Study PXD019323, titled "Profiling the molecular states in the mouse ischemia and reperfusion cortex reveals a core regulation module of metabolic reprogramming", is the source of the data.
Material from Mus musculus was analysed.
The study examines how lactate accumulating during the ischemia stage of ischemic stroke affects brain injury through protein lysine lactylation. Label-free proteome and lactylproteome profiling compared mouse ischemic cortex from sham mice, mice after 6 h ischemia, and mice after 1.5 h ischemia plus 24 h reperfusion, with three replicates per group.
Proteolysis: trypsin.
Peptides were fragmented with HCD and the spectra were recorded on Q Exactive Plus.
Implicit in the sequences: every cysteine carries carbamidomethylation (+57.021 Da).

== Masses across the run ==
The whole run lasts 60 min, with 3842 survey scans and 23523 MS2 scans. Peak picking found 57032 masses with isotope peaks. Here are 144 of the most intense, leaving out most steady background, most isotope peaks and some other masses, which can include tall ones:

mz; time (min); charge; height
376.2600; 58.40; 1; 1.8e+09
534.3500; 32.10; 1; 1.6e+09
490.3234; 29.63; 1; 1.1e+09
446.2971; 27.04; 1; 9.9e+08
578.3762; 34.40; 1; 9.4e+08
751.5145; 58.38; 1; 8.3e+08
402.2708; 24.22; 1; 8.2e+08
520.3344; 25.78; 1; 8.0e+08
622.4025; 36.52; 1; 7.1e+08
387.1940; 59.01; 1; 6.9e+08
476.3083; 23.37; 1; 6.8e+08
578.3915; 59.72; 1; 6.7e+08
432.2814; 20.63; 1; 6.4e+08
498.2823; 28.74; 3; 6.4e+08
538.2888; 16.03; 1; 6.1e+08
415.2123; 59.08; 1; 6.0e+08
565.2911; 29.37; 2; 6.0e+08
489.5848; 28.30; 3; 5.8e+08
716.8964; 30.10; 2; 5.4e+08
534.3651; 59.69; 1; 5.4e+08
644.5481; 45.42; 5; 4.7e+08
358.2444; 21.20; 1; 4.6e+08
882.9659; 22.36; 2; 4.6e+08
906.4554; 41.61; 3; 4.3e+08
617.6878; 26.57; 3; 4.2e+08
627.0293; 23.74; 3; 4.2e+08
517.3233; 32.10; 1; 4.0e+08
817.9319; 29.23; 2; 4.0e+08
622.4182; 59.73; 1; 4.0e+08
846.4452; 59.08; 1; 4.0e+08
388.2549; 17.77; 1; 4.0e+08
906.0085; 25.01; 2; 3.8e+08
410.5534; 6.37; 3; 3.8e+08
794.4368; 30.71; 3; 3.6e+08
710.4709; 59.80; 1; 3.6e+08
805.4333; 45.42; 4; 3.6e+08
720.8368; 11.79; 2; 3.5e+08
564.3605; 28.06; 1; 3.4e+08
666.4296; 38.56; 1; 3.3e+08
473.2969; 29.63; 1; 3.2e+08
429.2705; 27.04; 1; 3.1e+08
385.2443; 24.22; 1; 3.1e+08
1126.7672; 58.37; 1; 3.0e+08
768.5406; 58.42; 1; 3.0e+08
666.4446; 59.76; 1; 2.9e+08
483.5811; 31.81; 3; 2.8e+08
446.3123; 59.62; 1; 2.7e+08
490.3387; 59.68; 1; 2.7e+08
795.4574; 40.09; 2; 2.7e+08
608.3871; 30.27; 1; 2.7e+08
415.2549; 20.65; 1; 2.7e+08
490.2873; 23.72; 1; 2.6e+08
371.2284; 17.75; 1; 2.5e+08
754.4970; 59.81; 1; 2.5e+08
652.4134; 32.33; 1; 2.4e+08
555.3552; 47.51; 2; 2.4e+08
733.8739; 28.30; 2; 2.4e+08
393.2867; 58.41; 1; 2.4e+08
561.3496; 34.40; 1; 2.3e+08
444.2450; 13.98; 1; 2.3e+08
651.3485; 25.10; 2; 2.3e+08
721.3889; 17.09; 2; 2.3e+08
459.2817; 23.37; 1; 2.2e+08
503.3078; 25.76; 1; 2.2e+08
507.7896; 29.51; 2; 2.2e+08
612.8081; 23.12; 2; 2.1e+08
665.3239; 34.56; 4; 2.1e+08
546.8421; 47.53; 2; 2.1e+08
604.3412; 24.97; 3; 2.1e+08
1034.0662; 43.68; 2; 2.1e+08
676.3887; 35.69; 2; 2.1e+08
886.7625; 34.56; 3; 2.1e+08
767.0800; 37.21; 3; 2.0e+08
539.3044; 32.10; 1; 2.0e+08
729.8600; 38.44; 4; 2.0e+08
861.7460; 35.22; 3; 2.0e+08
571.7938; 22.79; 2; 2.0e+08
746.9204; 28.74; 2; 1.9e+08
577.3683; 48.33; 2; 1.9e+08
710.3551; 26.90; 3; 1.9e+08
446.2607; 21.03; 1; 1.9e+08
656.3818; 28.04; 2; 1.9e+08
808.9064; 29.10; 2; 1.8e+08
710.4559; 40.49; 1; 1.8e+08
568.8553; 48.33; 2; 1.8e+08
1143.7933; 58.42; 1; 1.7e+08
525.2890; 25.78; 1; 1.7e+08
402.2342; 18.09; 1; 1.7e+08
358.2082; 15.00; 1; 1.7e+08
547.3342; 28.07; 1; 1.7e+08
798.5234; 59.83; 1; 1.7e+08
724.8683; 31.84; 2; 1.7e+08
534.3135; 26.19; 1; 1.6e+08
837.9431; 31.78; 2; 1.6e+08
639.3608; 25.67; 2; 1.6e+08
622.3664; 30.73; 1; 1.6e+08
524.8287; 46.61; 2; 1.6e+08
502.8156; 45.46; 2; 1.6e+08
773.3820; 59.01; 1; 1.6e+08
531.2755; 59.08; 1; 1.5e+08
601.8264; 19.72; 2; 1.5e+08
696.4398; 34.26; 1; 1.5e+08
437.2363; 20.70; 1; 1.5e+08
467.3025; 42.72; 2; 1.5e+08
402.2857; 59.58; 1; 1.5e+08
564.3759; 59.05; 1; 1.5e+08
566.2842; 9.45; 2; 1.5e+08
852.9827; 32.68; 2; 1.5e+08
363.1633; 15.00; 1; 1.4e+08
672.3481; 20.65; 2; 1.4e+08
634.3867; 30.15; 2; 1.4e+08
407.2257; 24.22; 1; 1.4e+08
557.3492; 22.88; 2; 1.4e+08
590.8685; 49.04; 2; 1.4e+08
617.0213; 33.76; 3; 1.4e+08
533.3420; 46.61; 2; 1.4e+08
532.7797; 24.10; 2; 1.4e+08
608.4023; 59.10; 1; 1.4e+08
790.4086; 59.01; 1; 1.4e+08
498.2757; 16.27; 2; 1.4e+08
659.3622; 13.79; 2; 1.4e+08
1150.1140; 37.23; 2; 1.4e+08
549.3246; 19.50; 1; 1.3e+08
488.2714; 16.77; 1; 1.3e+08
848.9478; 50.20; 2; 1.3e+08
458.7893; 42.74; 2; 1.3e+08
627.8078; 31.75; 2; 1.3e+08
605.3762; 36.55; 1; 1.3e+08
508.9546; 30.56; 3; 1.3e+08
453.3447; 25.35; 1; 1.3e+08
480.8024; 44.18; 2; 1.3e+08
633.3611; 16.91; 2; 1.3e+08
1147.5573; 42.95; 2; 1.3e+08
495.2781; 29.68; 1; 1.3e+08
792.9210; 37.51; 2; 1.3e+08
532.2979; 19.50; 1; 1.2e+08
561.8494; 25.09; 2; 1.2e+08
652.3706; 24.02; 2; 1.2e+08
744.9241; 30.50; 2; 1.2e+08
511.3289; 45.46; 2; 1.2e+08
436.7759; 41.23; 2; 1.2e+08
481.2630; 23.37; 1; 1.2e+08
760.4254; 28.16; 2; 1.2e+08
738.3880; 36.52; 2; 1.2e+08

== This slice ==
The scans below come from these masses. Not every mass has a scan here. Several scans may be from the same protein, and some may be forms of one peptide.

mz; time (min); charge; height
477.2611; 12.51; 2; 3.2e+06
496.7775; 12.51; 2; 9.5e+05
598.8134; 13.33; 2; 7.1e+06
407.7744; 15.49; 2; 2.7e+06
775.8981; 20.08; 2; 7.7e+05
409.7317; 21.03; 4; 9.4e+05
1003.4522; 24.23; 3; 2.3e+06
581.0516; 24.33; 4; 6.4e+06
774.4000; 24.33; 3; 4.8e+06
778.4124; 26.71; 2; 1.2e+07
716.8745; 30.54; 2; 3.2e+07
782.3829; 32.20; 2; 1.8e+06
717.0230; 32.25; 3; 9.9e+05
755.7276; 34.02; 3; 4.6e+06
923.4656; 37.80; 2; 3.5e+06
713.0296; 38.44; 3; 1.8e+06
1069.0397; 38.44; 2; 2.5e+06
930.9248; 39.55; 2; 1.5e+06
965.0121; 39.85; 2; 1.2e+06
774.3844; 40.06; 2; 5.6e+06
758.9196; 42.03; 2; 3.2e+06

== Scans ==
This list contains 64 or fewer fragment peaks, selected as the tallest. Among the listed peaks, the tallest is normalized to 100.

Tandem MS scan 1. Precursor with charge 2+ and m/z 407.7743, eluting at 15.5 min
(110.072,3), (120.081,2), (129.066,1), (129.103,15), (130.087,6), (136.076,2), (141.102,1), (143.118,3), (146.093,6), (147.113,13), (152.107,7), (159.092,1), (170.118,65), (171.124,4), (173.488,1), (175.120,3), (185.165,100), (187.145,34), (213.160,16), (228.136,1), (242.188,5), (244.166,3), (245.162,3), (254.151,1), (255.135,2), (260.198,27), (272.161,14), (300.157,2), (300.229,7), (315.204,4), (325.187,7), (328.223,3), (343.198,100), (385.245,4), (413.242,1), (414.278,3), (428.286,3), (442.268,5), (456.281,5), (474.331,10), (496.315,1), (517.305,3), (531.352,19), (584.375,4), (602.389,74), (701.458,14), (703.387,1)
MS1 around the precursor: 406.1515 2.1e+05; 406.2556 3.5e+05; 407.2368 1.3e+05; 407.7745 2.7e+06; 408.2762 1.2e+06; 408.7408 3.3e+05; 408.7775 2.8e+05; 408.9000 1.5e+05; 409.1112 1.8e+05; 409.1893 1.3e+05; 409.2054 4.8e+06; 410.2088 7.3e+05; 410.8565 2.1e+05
Sequence: LVAGK[+86.0368]LK
P(correct): 90%
Other contenders: n/a
Peak assignments: 343.198 is internal AGK[+86.0368] | 185.165 is a2 | 602.389 is y5 | 260.198 is y2 | 531.352 is y4 | 213.160 is b2 | 129.103 is y1-H2O | 701.458 is y6 | 272.161 is internal GK[+86.0368] | 147.113 is y1 | 474.331 is y3 | 300.229 is internal K[+86.0368]L-CO | 130.087 is y1-NH3 | 456.281 is internal AGK[+86.0368]L | 442.268 is internal VAGK[+86.0368] | 242.188 is y2-H2O | 385.245 is internal GK[+86.0368]L | 244.166 is internal GK[+86.0368]-CO | 328.223 is internal K[+86.0368]L | 129.066 is internal AG | 228.136 is internal VAG

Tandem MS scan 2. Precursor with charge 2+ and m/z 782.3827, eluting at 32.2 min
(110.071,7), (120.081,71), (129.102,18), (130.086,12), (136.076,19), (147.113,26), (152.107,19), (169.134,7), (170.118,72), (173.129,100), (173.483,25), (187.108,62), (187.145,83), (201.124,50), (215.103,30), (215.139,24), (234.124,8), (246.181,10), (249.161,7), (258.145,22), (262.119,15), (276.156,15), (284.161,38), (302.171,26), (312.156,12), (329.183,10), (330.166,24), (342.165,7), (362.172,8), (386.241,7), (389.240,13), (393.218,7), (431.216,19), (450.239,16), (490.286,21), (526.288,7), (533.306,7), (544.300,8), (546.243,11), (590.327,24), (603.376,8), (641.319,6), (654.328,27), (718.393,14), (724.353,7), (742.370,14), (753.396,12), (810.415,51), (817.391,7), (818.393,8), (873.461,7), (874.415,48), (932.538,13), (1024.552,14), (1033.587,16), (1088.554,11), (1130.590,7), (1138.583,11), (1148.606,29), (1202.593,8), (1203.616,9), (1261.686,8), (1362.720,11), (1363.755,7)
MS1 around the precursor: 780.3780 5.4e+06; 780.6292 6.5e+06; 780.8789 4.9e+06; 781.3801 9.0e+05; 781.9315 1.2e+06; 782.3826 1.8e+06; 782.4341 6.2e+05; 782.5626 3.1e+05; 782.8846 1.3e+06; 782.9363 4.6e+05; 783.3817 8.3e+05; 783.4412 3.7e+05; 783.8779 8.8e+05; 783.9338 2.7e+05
Sequence: DVFNK[+86.0368]GYGFGM[+15.9949]VK
P(correct): 90%
Other contenders: n/a
Peak assignments: 120.081 is imm F | 187.108 is a2 | 810.415 is y8-CH4SO | 874.415 is y8 | 215.103 is b2 | 654.328 is y6 | 147.113 is y1 | 590.327 is y6-CH4SO | 136.076 is imm Y | 129.102 is y1-H2O | 450.239 is y4 | 262.119 is internal GFG | 1024.552 is y9-CH4SO | 753.396 is y7-CH4SO | 130.086 is y1-NH3 | 1088.554 is y9 | 246.181 is y2 | 1202.593 is y10 | 362.172 is b3 | 818.393 is y7 isotope | 817.391 is y7 | 393.218 is y3 | 533.306 is y5-CH4SO | 386.241 is y4-CH4SO

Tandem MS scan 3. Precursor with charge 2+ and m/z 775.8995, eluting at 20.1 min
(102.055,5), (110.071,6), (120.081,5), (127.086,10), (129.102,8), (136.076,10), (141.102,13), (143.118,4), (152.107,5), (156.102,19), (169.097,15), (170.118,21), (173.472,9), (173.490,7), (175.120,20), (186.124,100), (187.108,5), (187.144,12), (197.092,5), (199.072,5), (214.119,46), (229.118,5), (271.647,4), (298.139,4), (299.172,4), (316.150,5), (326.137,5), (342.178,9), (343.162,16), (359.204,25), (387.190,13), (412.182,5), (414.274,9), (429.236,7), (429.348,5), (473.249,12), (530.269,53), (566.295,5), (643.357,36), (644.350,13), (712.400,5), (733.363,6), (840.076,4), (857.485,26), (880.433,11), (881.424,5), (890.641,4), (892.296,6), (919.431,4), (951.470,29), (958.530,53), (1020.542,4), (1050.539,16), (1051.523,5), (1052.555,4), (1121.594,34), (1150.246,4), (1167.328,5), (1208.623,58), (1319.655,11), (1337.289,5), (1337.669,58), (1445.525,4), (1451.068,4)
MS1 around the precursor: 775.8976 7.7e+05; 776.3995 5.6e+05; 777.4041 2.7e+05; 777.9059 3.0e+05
Sequence: NVESYTK[+86.0368]LGNPSR
P(correct): 90%
Other contenders: n/a
Peak assignments: 186.124 is a2 | 1208.623 is y10 | 1337.669 is y11 | 958.530 is y8 | 530.269 is y5 | 214.119 is b2 | 643.357 is y6 | 1121.594 is y9 | 857.485 is y7 | 359.204 is y3 | 175.120 is y1 | 343.162 is b3 | 473.249 is y4 | 1319.655 is y11-H2O | 136.076 is imm Y | 342.178 is y3-NH3 | 412.182 is b4-H2O | 197.092 is b2-NH3 | 326.137 is b3-NH3 | 229.118 is internal VE | 316.150 is internal VES | 102.055 is imm E | 298.139 is internal VES-H2O

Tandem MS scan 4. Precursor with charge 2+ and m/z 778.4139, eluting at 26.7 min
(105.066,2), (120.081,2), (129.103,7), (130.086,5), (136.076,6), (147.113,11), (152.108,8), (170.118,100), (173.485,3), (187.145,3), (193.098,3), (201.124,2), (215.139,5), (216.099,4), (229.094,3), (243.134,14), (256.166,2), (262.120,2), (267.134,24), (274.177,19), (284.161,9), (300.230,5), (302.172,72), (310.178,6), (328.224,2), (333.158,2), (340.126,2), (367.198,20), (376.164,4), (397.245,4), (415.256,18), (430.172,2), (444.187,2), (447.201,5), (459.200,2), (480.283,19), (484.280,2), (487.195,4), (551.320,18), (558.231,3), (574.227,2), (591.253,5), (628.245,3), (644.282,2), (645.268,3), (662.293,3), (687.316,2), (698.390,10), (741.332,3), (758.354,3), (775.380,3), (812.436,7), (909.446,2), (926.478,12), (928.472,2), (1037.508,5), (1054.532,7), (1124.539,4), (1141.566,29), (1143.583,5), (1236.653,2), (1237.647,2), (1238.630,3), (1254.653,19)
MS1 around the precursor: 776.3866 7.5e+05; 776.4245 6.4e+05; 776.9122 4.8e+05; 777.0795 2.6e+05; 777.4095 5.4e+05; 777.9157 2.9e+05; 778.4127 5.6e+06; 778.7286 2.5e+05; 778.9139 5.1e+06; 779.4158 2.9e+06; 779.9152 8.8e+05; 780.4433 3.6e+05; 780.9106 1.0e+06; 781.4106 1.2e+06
Sequence: SK[+86.0368]LSQNNFALGYK
P(correct): 90%
Other contenders: n/a
Peak assignments: 302.172 is b2 | 1141.566 is y10 | 367.198 is y3 | 1254.653 is y11 | 480.283 is y4 | 274.177 is a2 | 551.320 is y5 | 415.256 is b3 | 926.478 is y8 | 147.113 is y1 | 698.390 is y6 | 284.161 is b2-H2O | 129.103 is y1-H2O | 812.436 is y7 | 1054.532 is y9 | 136.076 is imm Y | 310.178 is y2 | 130.086 is y1-NH3 | 300.230 is internal K[+86.0368]L-CO | 1037.508 is y9-NH3 | 447.201 is internal NNFA | 376.164 is internal NNF | 1124.539 is y10-NH3 | 397.245 is b3-H2O | 216.099 is internal SQ | 229.094 is internal NN | 120.081 is imm F | 909.446 is y8-NH3 | 444.187 is internal SQNN | 484.280 is b4-H2O | 333.158 is internal NFA | 328.224 is internal K[+86.0368]L | 262.120 is internal NF | 201.124 is internal LS

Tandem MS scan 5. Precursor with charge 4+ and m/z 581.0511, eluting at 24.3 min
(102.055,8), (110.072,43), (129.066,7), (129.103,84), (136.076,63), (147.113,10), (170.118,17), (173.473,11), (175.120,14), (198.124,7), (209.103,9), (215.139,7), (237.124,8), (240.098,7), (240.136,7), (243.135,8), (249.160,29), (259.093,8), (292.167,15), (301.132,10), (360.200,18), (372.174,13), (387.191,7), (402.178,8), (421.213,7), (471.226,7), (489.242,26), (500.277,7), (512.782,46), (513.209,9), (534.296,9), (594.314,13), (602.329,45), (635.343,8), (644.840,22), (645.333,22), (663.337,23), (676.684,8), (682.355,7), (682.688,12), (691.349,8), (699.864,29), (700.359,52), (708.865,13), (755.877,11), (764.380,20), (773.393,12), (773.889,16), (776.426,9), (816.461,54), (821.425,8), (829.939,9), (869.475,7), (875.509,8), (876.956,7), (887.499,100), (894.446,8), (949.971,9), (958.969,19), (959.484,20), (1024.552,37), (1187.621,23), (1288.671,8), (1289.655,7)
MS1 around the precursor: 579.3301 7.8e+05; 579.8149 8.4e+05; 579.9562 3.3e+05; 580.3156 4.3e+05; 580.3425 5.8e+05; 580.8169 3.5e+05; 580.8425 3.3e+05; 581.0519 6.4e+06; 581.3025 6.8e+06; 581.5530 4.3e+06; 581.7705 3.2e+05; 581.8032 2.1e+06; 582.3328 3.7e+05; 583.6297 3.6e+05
Sequence: LYKEELEQTYHAK[+86.0368]LENAR
P(correct): 90%
Other contenders: n/a
Peak assignments: 887.499 is y7 | 136.076 is imm Y | 816.461 is y6 | 700.359 is y11-NH3++ | 512.782 is y8++ | 602.329 is y5 | 110.072 is imm H | 1024.552 is y8 | 699.864 is y11-H2O++ | 249.160 is a2 | 489.242 is y4 | 1187.621 is y9 | 663.337 is b5 | 645.333 is b5-H2O | 644.840 is y10++ | 764.380 is y12-H2O++ | 958.969 is y15++ | 360.200 is y3 | 773.889 is y12++ isotope | 292.167 is internal YK | 175.120 is y1 | 708.865 is y11++ | 594.314 is y9++ | 773.393 is y12++ | 682.688 is y16+++ isotope | 301.132 is internal YH | 949.971 is y15-H2O++ | 534.296 is b4 | 829.939 is y13++ | 209.103 is internal HA | 776.426 is b6 | 1288.671 is y10 | 894.446 is y14++ | 402.178 is internal TYH | 102.055 is imm E | 635.343 is a5 | 821.425 is y13-NH3++ | 243.135 is internal EL | 259.093 is internal EE | 500.277 is internal KEEL | 215.139 is internal EL-CO | 869.475 is y7-H2O | 471.226 is y4-H2O | 387.191 is internal KEE | 682.355 is y16+++ | 421.213 is internal YKE

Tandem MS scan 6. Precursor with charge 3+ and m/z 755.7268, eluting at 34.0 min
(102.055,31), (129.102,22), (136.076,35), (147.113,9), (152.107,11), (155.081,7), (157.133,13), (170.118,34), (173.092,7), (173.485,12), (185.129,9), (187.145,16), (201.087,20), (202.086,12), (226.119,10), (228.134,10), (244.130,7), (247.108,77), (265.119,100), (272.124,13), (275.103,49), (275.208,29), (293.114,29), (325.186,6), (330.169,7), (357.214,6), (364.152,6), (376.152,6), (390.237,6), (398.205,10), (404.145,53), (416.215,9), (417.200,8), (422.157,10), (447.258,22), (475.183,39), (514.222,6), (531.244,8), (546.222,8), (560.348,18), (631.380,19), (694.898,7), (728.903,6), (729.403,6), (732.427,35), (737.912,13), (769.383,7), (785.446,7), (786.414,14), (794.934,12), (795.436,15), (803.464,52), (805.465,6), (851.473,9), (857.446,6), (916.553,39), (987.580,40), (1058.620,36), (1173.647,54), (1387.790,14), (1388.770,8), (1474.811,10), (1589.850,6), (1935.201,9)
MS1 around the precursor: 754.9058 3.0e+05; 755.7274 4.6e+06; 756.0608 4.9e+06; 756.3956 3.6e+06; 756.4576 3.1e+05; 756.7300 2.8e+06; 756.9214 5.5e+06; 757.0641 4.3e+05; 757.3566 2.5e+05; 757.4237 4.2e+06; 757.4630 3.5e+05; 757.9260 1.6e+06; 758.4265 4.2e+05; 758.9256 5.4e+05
Sequence: EYEAALNSK[+86.0368]DAALATALGDKK
P(correct): 90%
Other contenders: n/a
Peak assignments: 265.119 is a2 | 1173.647 is y12 | 404.145 is b3-H2O | 803.464 is y8 | 275.103 is b2-H2O | 987.580 is y10 | 475.183 is b4-H2O | 916.553 is y9 | 1058.620 is y11 | 136.076 is imm Y | 732.427 is y7 | 102.055 is a1 | 293.114 is b2 | 275.208 is y2 | 447.258 is y4 | 129.102 is y1-H2O | 201.087 is internal EA | 631.380 is y6 | 560.348 is y5 | 795.436 is y15++ isotope | 786.414 is y15-NH3++ | 1387.790 is y13 | 272.124 is internal EAA | 157.133 is internal AL-CO | 737.912 is y14++ | 794.934 is y15++ | 422.157 is b3 | 398.205 is internal NSK[+86.0368]-H2O | 228.134 is internal LN | 1474.811 is y14 | 416.215 is internal NSK[+86.0368] | 851.473 is y16++ | 185.129 is internal AL | 147.113 is y1 | 546.222 is b5-H2O | 417.200 is internal SK[+86.0368]D | 531.244 is internal NSK[+86.0368]D | 330.169 is internal K[+86.0368]D | 155.081 is internal AT-H2O | 244.130 is internal DK | 785.446 is y8-H2O | 173.092 is internal AT | 729.403 is y14-NH3++ | 357.214 is internal ALAT | 390.237 is y3 | 364.152 is internal YEA | 728.903 is y14-H2O++

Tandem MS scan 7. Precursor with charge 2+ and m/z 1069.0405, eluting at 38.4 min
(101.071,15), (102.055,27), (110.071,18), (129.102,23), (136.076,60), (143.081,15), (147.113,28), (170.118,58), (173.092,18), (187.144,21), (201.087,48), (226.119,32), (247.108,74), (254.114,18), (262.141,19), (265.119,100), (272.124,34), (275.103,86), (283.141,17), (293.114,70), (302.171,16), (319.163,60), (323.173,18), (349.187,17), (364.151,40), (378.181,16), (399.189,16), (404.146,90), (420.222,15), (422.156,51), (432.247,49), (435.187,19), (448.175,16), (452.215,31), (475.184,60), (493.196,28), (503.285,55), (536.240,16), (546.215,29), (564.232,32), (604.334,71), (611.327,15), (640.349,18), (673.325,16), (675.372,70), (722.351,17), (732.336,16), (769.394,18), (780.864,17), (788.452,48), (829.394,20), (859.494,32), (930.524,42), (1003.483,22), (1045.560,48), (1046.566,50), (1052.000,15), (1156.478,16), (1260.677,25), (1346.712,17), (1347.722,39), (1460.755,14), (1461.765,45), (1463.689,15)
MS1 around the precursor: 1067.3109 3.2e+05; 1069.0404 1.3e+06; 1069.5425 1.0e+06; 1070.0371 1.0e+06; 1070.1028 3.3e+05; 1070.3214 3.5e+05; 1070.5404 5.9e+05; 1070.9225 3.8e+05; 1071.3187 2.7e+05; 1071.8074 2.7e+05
Compared with scan 6, this peptide measures about 128.09 Da lighter. The peaks in common include scan 6's b2, b3 and y1. Moved by the same mass: scan 6's y3 to 262.141 (y2 here), y4 to 319.163 (y3 here), y5 to 432.247 (y4 here), y6 to 503.285 (y5 here), y7 to 604.334 (y6 here).
Sequence: EYEAALNSK[+86.0368]DAALATALGDK
P(correct): 90%
Other contenders: n/a
Peak assignments: 265.119 is a2 | 404.146 is b3-H2O | 275.103 is b2-H2O | 604.334 is y6 | 675.372 is y7 | 293.114 is b2 | 319.163 is y3 | 475.184 is b4-H2O | 136.076 is imm Y | 503.285 is y5 | 422.156 is b3 | 1046.566 is y11 isotope | 432.247 is y4 | 201.087 is internal EA | 1045.560 is y11 | 788.452 is y8 | 930.524 is y10 | 364.151 is internal YEA | 272.124 is internal EAA | 564.232 is b5 | 859.494 is y9 | 546.215 is b5-H2O | 493.196 is b4 | 147.113 is y1 | 102.055 is a1 | 129.102 is y1-H2O | 435.187 is internal YEAA | 262.141 is y2 | 173.092 is internal AT | 254.114 is internal EAA-H2O | 1346.712 is y13 | 536.240 is a5 | 302.171 is internal SK[+86.0368] | 143.081 is internal AA | 1460.755 is y14

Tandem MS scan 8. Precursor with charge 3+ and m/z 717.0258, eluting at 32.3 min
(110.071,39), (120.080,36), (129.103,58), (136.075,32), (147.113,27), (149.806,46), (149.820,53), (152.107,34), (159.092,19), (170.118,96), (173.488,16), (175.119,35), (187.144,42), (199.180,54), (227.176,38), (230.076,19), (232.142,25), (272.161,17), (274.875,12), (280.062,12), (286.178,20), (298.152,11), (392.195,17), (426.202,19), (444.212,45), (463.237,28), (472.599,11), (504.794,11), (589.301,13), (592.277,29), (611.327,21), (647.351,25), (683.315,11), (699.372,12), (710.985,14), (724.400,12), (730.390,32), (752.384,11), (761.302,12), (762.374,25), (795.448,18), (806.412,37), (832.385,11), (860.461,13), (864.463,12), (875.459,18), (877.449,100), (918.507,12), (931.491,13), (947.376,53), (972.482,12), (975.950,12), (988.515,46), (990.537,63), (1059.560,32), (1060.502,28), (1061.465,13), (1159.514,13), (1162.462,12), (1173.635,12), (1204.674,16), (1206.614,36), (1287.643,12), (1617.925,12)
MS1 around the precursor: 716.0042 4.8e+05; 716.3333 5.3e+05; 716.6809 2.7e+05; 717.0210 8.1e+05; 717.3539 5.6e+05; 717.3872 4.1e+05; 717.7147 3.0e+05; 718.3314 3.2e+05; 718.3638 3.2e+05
Sequence: WKDSDEADLVLAK[+86.0368]EANMK
P(correct): 90%
Other contenders: n/a
Peak assignments: 877.449 is y7 | 990.537 is y8 | 129.103 is y1-H2O | 947.376 is b8 | 806.412 is y6 | 592.277 is y5 | 463.237 is y4 | 147.113 is y1 | 159.092 is imm W | 392.195 is y3 | 1159.514 is b10 | 761.302 is b6 | 298.152 is b2-NH3

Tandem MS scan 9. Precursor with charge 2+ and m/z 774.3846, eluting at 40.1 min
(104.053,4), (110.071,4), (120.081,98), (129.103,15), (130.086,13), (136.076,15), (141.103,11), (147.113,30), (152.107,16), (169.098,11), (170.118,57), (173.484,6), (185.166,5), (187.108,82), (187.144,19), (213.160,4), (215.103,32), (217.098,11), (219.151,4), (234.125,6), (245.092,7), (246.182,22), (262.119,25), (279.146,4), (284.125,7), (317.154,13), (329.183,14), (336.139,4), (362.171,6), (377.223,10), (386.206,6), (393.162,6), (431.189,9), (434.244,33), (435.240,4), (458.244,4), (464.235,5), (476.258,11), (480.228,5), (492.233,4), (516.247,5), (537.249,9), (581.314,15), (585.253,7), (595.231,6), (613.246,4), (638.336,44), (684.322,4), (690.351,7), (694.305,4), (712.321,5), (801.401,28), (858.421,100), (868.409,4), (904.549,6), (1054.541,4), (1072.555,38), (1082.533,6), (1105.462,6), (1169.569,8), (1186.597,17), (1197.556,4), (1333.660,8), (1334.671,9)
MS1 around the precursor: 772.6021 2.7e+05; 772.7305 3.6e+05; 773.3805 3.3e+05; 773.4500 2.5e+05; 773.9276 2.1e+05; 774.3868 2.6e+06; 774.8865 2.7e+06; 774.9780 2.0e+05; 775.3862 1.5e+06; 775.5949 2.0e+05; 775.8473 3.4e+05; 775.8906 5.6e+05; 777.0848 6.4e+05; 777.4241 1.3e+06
Against scan 2, this peptide measures about 16.00 Da lighter. Shared peaks include scan 2's b2, b3, y1 and y2. Shifted by that mass: that scan's y3 to 377.223, y4 to 434.244, y6 to 638.336, y7 to 801.401, y8 to 858.421.
Sequence: DVFNK[+86.0368]GYGFGMVK
P(correct): 90%
Other contenders: n/a
Peak assignments: 858.421 is y8 | 120.081 is imm F | 187.108 is a2 | 638.336 is y6 | 1072.555 is y9 | 434.244 is y4 | 215.103 is b2 | 147.113 is y1 | 801.401 is y7 | 262.119 is internal FN | 246.182 is y2 | 1186.597 is y10 | 129.103 is y1-H2O | 581.314 is y5 | 136.076 is imm Y | 329.183 is internal NK[+86.0368] | 130.086 is y1-NH3 | 377.223 is y3 | 1334.671 is y11 isotope | 1169.569 is y10-NH3 | 1333.660 is y11 | 690.351 is b5 | 362.171 is b3 | 393.162 is internal GFGM | 234.125 is internal FN-CO | 386.206 is internal NK[+86.0368]G | 104.053 is imm M | 336.139 is internal FGM

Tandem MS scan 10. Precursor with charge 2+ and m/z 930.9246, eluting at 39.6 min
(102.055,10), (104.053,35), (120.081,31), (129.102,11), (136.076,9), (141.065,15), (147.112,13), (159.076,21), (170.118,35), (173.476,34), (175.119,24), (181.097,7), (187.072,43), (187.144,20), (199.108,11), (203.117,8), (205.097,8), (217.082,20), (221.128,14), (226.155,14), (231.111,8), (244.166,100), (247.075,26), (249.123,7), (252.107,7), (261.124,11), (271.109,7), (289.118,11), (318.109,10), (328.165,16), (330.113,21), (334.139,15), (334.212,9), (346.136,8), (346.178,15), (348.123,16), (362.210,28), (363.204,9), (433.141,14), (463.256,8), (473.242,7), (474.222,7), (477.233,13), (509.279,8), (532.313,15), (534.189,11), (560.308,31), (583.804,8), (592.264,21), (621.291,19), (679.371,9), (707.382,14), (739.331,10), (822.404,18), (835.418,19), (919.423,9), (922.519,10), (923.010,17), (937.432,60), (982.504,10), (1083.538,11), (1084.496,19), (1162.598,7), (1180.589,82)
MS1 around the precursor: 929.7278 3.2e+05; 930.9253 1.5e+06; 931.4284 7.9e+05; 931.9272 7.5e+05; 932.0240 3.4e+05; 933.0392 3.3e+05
Sequence: GEMDTFPTFK[+86.0368]FDDPK
P(correct): 90%
Other contenders: n/a
Peak assignments: 244.166 is y2 | 1180.589 is y9 | 187.072 is b2 | 104.053 is imm M | 560.308 is internal PTFK[+86.0368] | 120.081 is imm F | 159.076 is a2 | 592.264 is internal K[+86.0368]FDD | 330.113 is internal MDT-H2O | 621.291 is y5 | 835.418 is y6 | 822.404 is internal PTFK[+86.0368]FD | 328.165 is internal TFP-H2O | 348.123 is internal MDT | 346.178 is internal TFP | 226.155 is y2-H2O | 433.141 is b4 | 707.382 is internal PTFK[+86.0368]F | 147.112 is y1 | 477.233 is internal K[+86.0368]FD | 129.102 is y1-H2O | 1083.538 is y8 | 534.189 is b5 | 102.055 is imm E | 318.109 is b3 | 982.504 is y7 | 509.279 is internal FK[+86.0368]F | 463.256 is internal TFK[+86.0368] | 1162.598 is y9-H2O | 474.222 is y4

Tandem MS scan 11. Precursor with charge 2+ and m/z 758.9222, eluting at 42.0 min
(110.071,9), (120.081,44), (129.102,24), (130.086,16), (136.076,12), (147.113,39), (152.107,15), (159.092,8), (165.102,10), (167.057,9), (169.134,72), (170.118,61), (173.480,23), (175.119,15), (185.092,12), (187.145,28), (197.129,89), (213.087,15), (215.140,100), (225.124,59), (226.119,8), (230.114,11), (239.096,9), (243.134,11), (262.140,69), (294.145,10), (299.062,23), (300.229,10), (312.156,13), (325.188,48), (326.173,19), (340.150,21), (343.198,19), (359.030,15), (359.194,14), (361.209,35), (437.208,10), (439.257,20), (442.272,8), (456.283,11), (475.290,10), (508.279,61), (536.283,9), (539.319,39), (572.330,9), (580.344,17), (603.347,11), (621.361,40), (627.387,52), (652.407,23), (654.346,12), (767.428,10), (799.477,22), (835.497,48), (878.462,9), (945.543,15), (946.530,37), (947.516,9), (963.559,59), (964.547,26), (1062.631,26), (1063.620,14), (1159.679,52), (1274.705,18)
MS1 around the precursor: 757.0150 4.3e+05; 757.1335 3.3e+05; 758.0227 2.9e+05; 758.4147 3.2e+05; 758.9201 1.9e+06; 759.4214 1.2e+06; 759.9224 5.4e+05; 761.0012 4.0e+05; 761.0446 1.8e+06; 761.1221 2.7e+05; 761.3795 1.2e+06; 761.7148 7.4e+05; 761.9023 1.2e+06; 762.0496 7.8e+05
Sequence: ELDPVQK[+86.0368]LFVDK
P(correct): 90%
Other contenders: n/a
Peak assignments: 215.140 is a2 | 197.129 is internal PV | 169.134 is internal PV-CO | 262.140 is y2 | 508.279 is y4 | 225.124 is b2-H2O | 963.559 is y7 | 1159.679 is y9 | 835.497 is y6 | 325.188 is internal PVQ | 120.081 is imm F | 621.361 is y5 | 539.319 is internal PVQK[+86.0368] | 147.113 is y1 | 946.530 is y7-NH3 | 361.209 is y3 | 1062.631 is y8 | 129.102 is y1-H2O | 652.407 is internal PVQK[+86.0368]L | 799.477 is internal PVQK[+86.0368]LF | 340.150 is b3-H2O | 343.198 is y3-H2O | 326.173 is internal LDP | 1274.705 is y10 | 580.344 is y9++ | 130.086 is y1-NH3 | 213.087 is internal DP | 945.543 is y7-H2O | 312.156 is internal DPV | 185.092 is internal DP-CO | 243.134 is b2 | 603.347 is y5-H2O | 456.283 is internal QK[+86.0368]L | 437.208 is b4-H2O | 878.462 is b7-H2O | 442.272 is internal VQK[+86.0368]

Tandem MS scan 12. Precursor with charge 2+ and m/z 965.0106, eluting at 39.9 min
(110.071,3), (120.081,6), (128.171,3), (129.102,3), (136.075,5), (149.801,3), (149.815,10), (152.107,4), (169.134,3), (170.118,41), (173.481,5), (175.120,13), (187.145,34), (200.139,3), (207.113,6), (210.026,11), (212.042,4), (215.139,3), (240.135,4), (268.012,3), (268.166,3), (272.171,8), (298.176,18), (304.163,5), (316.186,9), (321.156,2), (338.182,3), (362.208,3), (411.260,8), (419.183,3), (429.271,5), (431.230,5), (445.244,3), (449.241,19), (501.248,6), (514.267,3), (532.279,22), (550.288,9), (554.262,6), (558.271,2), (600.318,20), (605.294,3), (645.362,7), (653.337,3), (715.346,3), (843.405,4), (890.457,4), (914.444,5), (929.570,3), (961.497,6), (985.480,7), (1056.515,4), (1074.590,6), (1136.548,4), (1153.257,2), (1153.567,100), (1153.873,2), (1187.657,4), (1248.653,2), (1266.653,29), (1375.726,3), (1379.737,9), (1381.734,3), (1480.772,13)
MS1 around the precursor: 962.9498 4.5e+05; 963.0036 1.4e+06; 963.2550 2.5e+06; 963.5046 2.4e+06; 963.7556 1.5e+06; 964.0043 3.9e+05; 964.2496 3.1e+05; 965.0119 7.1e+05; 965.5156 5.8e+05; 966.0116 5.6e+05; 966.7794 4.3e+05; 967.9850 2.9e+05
Sequence: SFK[+86.0368]TILPAAAQDVYYR
P(correct): 90%
Other contenders: n/a
Peak assignments: 1153.567 is y10 | 187.145 is internal TI-CO | 1266.653 is y11 | 532.279 is b4-H2O | 600.318 is y4 | 449.241 is b3 | 298.176 is internal K[+86.0368]T-H2O | 175.120 is y1 | 1480.772 is y13 | 316.186 is internal K[+86.0368]T | 1379.737 is y12 | 550.288 is b4 | 411.260 is internal K[+86.0368]TI-H2O | 985.480 is y8 | 645.362 is b5-H2O | 120.081 is imm F | 207.113 is a2 | 501.248 is y3 | 554.262 is internal PAAAQD | 429.271 is internal K[+86.0368]TI | 136.075 is imm Y | 431.230 is b3-H2O | 914.444 is y7 | 1056.515 is y9 | 1136.548 is y10-NH3 | 240.135 is internal PAA | 843.405 is y6 | 362.208 is internal FK[+86.0368] | 338.182 is y2 | 215.139 is internal TI | 715.346 is y5 | 321.156 is y2-NH3 | 1248.653 is y11-H2O

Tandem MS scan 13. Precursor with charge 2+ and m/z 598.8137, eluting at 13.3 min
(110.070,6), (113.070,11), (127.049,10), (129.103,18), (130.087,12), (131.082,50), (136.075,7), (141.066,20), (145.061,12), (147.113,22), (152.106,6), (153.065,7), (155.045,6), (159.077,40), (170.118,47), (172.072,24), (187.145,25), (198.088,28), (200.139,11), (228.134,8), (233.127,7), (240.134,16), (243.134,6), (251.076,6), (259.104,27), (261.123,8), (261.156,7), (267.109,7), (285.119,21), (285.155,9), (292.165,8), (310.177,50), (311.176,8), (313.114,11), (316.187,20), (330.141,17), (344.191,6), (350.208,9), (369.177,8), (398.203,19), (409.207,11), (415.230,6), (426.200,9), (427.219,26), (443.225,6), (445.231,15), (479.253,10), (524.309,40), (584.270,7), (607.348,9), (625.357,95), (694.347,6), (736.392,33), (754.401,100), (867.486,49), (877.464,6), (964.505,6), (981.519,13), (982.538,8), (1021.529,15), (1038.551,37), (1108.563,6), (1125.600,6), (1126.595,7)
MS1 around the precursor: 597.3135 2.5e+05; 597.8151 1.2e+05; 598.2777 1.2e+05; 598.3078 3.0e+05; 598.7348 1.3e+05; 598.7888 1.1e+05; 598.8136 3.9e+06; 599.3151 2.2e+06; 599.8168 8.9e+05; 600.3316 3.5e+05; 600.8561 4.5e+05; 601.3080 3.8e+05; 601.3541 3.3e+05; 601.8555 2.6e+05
Sequence: ASGNLETK[+86.0368]YK
P(correct): 90%
Other contenders: n/a
Peak assignments: 754.401 is y5 | 625.357 is y4 | 310.177 is y2 | 131.082 is a2 | 867.486 is y6 | 524.309 is y3 | 159.077 is b2 | 1038.551 is y8 | 736.392 is y5-H2O | 198.088 is b3-H2O | 259.104 is internal SGN | 427.219 is internal ETK[+86.0368]-H2O | 172.072 is internal GN | 147.113 is y1 | 141.066 is b2-H2O | 316.187 is internal TK[+86.0368] | 129.103 is y1-H2O | 330.141 is b4 | 1021.529 is y8-NH3 | 445.231 is internal ETK[+86.0368] | 981.519 is y7 | 130.087 is y1-NH3 | 145.061 is internal SG | 313.114 is b4-NH3 | 200.139 is internal NL-CO | 127.049 is internal SG-H2O | 479.253 is internal TK[+86.0368]Y | 607.348 is y4-H2O | 285.155 is internal GNL | 426.200 is b5-NH3 | 228.134 is internal NL | 292.165 is y2-H2O | 136.075 is imm Y | 415.230 is a5 | 964.505 is y7-NH3 | 443.225 is b5 | 243.134 is internal LE | 1108.563 is y9-NH3

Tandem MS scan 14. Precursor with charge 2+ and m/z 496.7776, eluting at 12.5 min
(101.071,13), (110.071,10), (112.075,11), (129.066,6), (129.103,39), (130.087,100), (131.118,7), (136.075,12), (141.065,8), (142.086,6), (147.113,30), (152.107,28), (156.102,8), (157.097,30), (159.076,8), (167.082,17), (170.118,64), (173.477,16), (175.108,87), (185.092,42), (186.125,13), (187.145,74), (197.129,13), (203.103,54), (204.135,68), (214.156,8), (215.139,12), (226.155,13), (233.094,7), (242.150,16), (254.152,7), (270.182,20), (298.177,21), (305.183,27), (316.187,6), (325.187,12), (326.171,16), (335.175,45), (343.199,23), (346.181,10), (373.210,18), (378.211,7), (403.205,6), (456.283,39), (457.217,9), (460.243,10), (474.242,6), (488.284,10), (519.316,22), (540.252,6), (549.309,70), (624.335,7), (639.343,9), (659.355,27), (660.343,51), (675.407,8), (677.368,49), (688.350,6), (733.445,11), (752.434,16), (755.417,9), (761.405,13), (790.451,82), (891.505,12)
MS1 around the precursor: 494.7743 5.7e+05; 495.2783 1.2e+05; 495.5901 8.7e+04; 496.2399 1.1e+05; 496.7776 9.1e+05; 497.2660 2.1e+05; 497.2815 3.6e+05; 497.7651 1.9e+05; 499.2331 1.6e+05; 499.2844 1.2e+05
Sequence: TTLQK[+86.0368]MGK
P(correct): 90%
Other contenders: n/a
Peak assignments: 130.087 is y1-NH3 | 175.108 is a2 | 790.451 is y6 | 187.145 is internal TL-CO | 549.309 is y4 | 204.135 is y2 | 203.103 is b2 | 660.343 is y5-NH3 | 677.368 is y5 | 335.175 is y3 | 185.092 is b2-H2O | 456.283 is internal LQK[+86.0368] | 129.103 is y1-H2O | 147.113 is y1 | 343.199 is internal QK[+86.0368] | 298.177 is b3-H2O | 242.150 is internal LQ | 186.125 is y2-H2O | 197.129 is internal TL-H2O | 101.071 is imm Q | 891.505 is y7 | 215.139 is internal TL | 346.181 is internal K[+86.0368]M | 214.156 is internal LQ-CO | 474.242 is internal QK[+86.0368]M | 403.205 is internal K[+86.0368]MG | 316.187 is b3

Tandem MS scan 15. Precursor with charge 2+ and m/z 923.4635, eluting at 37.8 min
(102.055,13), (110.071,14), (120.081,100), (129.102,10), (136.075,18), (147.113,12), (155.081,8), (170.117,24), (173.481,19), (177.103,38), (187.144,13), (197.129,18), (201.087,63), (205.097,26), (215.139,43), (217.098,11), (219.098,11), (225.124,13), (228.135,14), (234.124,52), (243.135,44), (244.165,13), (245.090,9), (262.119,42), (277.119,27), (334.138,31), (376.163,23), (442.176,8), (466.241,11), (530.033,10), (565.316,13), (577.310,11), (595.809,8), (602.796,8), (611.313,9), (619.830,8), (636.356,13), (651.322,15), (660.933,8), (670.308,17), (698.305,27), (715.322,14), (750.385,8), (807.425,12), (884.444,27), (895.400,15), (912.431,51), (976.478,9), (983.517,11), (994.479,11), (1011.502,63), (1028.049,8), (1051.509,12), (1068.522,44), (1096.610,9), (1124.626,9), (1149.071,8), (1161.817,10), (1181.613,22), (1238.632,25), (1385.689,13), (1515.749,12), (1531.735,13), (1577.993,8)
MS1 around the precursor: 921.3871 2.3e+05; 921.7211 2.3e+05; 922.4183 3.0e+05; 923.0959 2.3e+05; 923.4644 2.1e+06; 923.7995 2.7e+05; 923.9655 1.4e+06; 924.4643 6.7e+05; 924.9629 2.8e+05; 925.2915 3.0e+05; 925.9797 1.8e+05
Sequence: NFNAGGHK[+86.0368]VGLGFELEA
P(correct): 90%
Other contenders: n/a
Peak assignments: 120.081 is imm F | 1011.502 is b9 | 201.087 is y2-H2O | 234.124 is a2 | 912.431 is b8 | 1068.522 is b10 | 243.135 is internal EL | 215.139 is internal EL-CO | 262.119 is b2 | 177.103 is internal GF-CO | 334.138 is internal GFE | 698.305 is b7 | 884.444 is a8 | 277.119 is internal FE | 205.097 is internal GF | 1238.632 is b12 | 376.163 is b3 | 1181.613 is b11 | 670.308 is a7 | 895.400 is b8-NH3 | 228.135 is internal GLG | 110.071 is imm H | 225.124 is internal EL-H2O | 102.055 is imm E | 1385.689 is b13 | 1051.509 is b10-NH3 | 219.098 is y2 | 466.241 is internal GGHK[+86.0368] | 994.479 is b9-NH3 | 611.313 is b12-NH3++ | 245.090 is b2-NH3 | 619.830 is b12++

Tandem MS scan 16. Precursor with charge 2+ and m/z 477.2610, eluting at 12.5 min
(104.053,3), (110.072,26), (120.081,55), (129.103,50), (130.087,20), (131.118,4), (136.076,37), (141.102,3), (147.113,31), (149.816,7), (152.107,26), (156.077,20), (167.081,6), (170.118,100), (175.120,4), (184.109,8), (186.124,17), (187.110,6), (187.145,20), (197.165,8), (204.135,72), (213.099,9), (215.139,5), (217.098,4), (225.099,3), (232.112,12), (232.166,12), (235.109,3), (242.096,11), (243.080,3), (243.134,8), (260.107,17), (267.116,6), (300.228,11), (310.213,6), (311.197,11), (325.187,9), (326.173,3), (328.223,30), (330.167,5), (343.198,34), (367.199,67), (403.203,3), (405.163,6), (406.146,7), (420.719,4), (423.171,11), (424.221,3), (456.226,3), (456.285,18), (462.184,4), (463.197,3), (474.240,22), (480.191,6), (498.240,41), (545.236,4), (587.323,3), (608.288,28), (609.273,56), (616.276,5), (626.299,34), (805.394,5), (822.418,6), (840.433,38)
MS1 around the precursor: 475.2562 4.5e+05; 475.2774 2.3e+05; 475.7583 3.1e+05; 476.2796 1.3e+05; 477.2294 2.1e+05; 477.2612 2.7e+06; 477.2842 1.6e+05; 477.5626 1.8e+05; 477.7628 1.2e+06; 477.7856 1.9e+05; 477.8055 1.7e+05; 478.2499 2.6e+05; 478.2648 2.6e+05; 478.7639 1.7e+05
Sequence: LK[+86.0368]QMYGK
P(correct): 90%
Other contenders: n/a
Peak assignments: 204.135 is y2 | 367.199 is y3 | 609.273 is y5-NH3 | 129.103 is y1-H2O | 498.240 is y4 | 840.433 is y6 | 136.076 is imm Y | 626.299 is y5 | 343.198 is internal K[+86.0368]Q | 147.113 is y1 | 328.223 is b2 | 474.240 is internal K[+86.0368]QM | 130.087 is y1-NH3 | 456.285 is b3 | 186.124 is y2-H2O | 260.107 is internal QM | 232.112 is internal QM-CO | 311.197 is b2-NH3 | 423.171 is internal QMY | 300.228 is a2 | 480.191 is internal QMYG | 310.213 is b2-H2O | 187.110 is y2-NH3 | 420.719 is y6++ | 104.053 is imm M | 587.323 is b4

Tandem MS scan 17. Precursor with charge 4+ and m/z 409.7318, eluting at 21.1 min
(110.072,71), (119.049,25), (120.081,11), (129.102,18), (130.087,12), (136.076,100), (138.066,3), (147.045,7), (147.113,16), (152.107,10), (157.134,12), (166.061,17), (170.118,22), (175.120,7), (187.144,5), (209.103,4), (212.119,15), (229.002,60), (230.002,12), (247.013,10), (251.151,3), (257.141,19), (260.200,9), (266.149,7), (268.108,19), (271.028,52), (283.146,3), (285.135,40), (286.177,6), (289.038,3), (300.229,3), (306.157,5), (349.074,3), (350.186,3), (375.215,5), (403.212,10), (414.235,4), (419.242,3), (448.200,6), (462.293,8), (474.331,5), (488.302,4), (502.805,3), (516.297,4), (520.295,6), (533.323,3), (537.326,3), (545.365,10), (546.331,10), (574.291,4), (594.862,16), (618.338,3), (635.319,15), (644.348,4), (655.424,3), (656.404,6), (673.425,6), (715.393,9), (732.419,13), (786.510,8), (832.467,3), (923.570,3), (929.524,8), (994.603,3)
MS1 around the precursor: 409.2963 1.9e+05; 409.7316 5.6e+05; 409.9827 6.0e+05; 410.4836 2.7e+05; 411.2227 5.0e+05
Sequence: YFHPPAHLQAK[+86.0368]IK
P(correct): 90%
Other contenders: n/a
Peak assignments: 136.076 is imm Y | 110.072 is imm H | 129.102 is y1-H2O | 147.113 is y1 | 594.862 is y10++ | 130.087 is y1-NH3 | 120.081 is imm F | 545.365 is y4 | 546.331 is y9++ | 403.212 is internal HPPA | 260.200 is y2 | 786.510 is y6 | 462.293 is y7++ | 266.149 is internal PPA | 448.200 is b3 | 656.404 is y5-NH3 | 673.425 is y5 | 306.157 is internal PAH | 474.331 is y3 | 516.297 is internal PPAHL | 414.235 is internal QAK[+86.0368] | 923.570 is y7 | 618.338 is internal PAHLQA | 994.603 is y8 | 419.242 is internal PAHL | 283.146 is a2

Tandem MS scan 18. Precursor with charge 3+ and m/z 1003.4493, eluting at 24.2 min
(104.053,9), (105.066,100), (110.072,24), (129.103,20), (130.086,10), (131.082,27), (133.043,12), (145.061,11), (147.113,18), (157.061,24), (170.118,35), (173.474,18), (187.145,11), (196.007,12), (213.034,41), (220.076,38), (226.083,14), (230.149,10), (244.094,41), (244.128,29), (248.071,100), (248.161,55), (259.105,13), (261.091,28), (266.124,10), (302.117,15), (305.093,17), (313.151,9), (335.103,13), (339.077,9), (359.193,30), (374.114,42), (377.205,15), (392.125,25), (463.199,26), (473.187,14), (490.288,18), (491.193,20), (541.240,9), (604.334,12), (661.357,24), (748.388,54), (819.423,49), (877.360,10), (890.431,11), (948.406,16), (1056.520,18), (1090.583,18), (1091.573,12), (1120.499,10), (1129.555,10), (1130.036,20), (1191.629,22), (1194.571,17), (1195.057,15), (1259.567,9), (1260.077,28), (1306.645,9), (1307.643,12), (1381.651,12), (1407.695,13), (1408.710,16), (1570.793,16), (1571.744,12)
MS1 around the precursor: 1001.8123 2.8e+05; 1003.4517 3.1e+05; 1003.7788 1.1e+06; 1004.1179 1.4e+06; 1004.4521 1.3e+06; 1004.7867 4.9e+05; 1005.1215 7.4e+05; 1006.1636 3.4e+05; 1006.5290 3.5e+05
Sequence: SCSGVMEFSTSGHAYTDTGK[+86.0368]ASGNLETK
P(correct): 90%
Other contenders: n/a
Peak assignments: 248.071 is b2 | 248.161 is y2 | 748.388 is y7 | 819.423 is y8 | 374.114 is b4-H2O | 220.076 is a2 | 359.193 is y3-H2O | 244.128 is internal SGV | 261.091 is internal ME | 463.199 is a5 | 392.125 is b4 | 661.357 is y6 | 110.072 is imm H | 1191.629 is y11 | 491.193 is b5 | 129.103 is y1-H2O | 147.113 is y1 | 490.288 is y4 | 1090.583 is y10 | 305.093 is internal CSG | 1408.710 is y13 isotope | 377.205 is y3 | 473.187 is b5-H2O | 1407.695 is y13 | 335.103 is b3 | 259.105 is internal SGN | 133.043 is imm C(cam) | 604.334 is y5 | 1307.643 is y12 isotope | 145.061 is internal SG | 130.086 is y1-NH3 | 266.124 is internal GHA | 230.149 is y2-H2O | 104.053 is imm M | 1259.567 is y23++ | 1306.645 is y12

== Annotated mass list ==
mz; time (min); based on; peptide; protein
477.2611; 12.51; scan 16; LK[+86.0368]QMYGK; Atp5pf
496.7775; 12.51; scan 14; TTLQK[+86.0368]MGK; Cbx3
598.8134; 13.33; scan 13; ASGNLETK[+86.0368]YK; Vdac3
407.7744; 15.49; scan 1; LVAGK[+86.0368]LK; Rpn1
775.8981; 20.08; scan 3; NVESYTK[+86.0368]LGNPSR; Rpn1
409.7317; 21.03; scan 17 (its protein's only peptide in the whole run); YFHPPAHLQAK[+86.0368]IK; Mbnl1 (or a close relative) (rests on one peptide)
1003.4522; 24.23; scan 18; SCSGVMEFSTSGHAYTDTGK[+86.0368]ASGNLETK; a variant or close relative of Vdac3
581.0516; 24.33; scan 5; LYKEELEQTYHAK[+86.0368]LENAR; Lmnb1
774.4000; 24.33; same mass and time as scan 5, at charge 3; LYKEELEQTYHAK[+86.0368]LENAR; Lmnb1
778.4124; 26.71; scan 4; SK[+86.0368]LSQNNFALGYK; Vdac3
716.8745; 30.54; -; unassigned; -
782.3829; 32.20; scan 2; DVFNK[+86.0368]GYGFGM[+15.9949]VK; Vdac3
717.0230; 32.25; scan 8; WKDSDEADLVLAK[+86.0368]EANMK; Cbx3
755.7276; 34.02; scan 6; EYEAALNSK[+86.0368]DAALATALGDKK; Lmnb1
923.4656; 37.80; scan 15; NFNAGGHK[+86.0368]VGLGFELEA; Vdac3
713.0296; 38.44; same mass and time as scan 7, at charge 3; EYEAALNSK[+86.0368]DAALATALGDK; Lmnb1
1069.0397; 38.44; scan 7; EYEAALNSK[+86.0368]DAALATALGDK; Lmnb1
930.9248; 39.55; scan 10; GEMDTFPTFK[+86.0368]FDDPK; Atp5pf
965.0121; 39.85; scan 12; SFK[+86.0368]TILPAAAQDVYYR; Rpn1
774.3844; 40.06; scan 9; DVFNK[+86.0368]GYGFGMVK; Vdac3
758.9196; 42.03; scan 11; ELDPVQK[+86.0368]LFVDK; Atp5pf

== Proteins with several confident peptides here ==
- Scans 1, 3 and 12: 3 peptides of Dolichyl-diphosphooligosaccharide--protein glycosyltransferase subunit 1 (Rpn1, Q91YQ5). These scans cover residues 182-194, 280-295 and 573-579 of its 608 residues.
- Scans 2, 4, 9, 13, 15 and 18: 5 peptides of Non-selective voltage-gated ion channel VDAC3 (Vdac3, Q60931) or of its close relatives.
- Scans 5, 6 and 7: 3 peptides of Lamin-B1 (Lmnb1, P14733). These scans cover residues 138-158 and 260-277 of its 588 residues.
- Scans 8 and 14: 2 peptides of Chromobox protein homolog 3 (Cbx3, P23198). These scans cover residues 6-13 and 142-159 of its 183 residues.
- Scans 10, 11 and 16: 3 peptides of ATP synthase peripheral stalk subunit F6, mitochondrial (Atp5pf, P97450). These scans cover residues 35-46 and 78-99 of its 108 residues.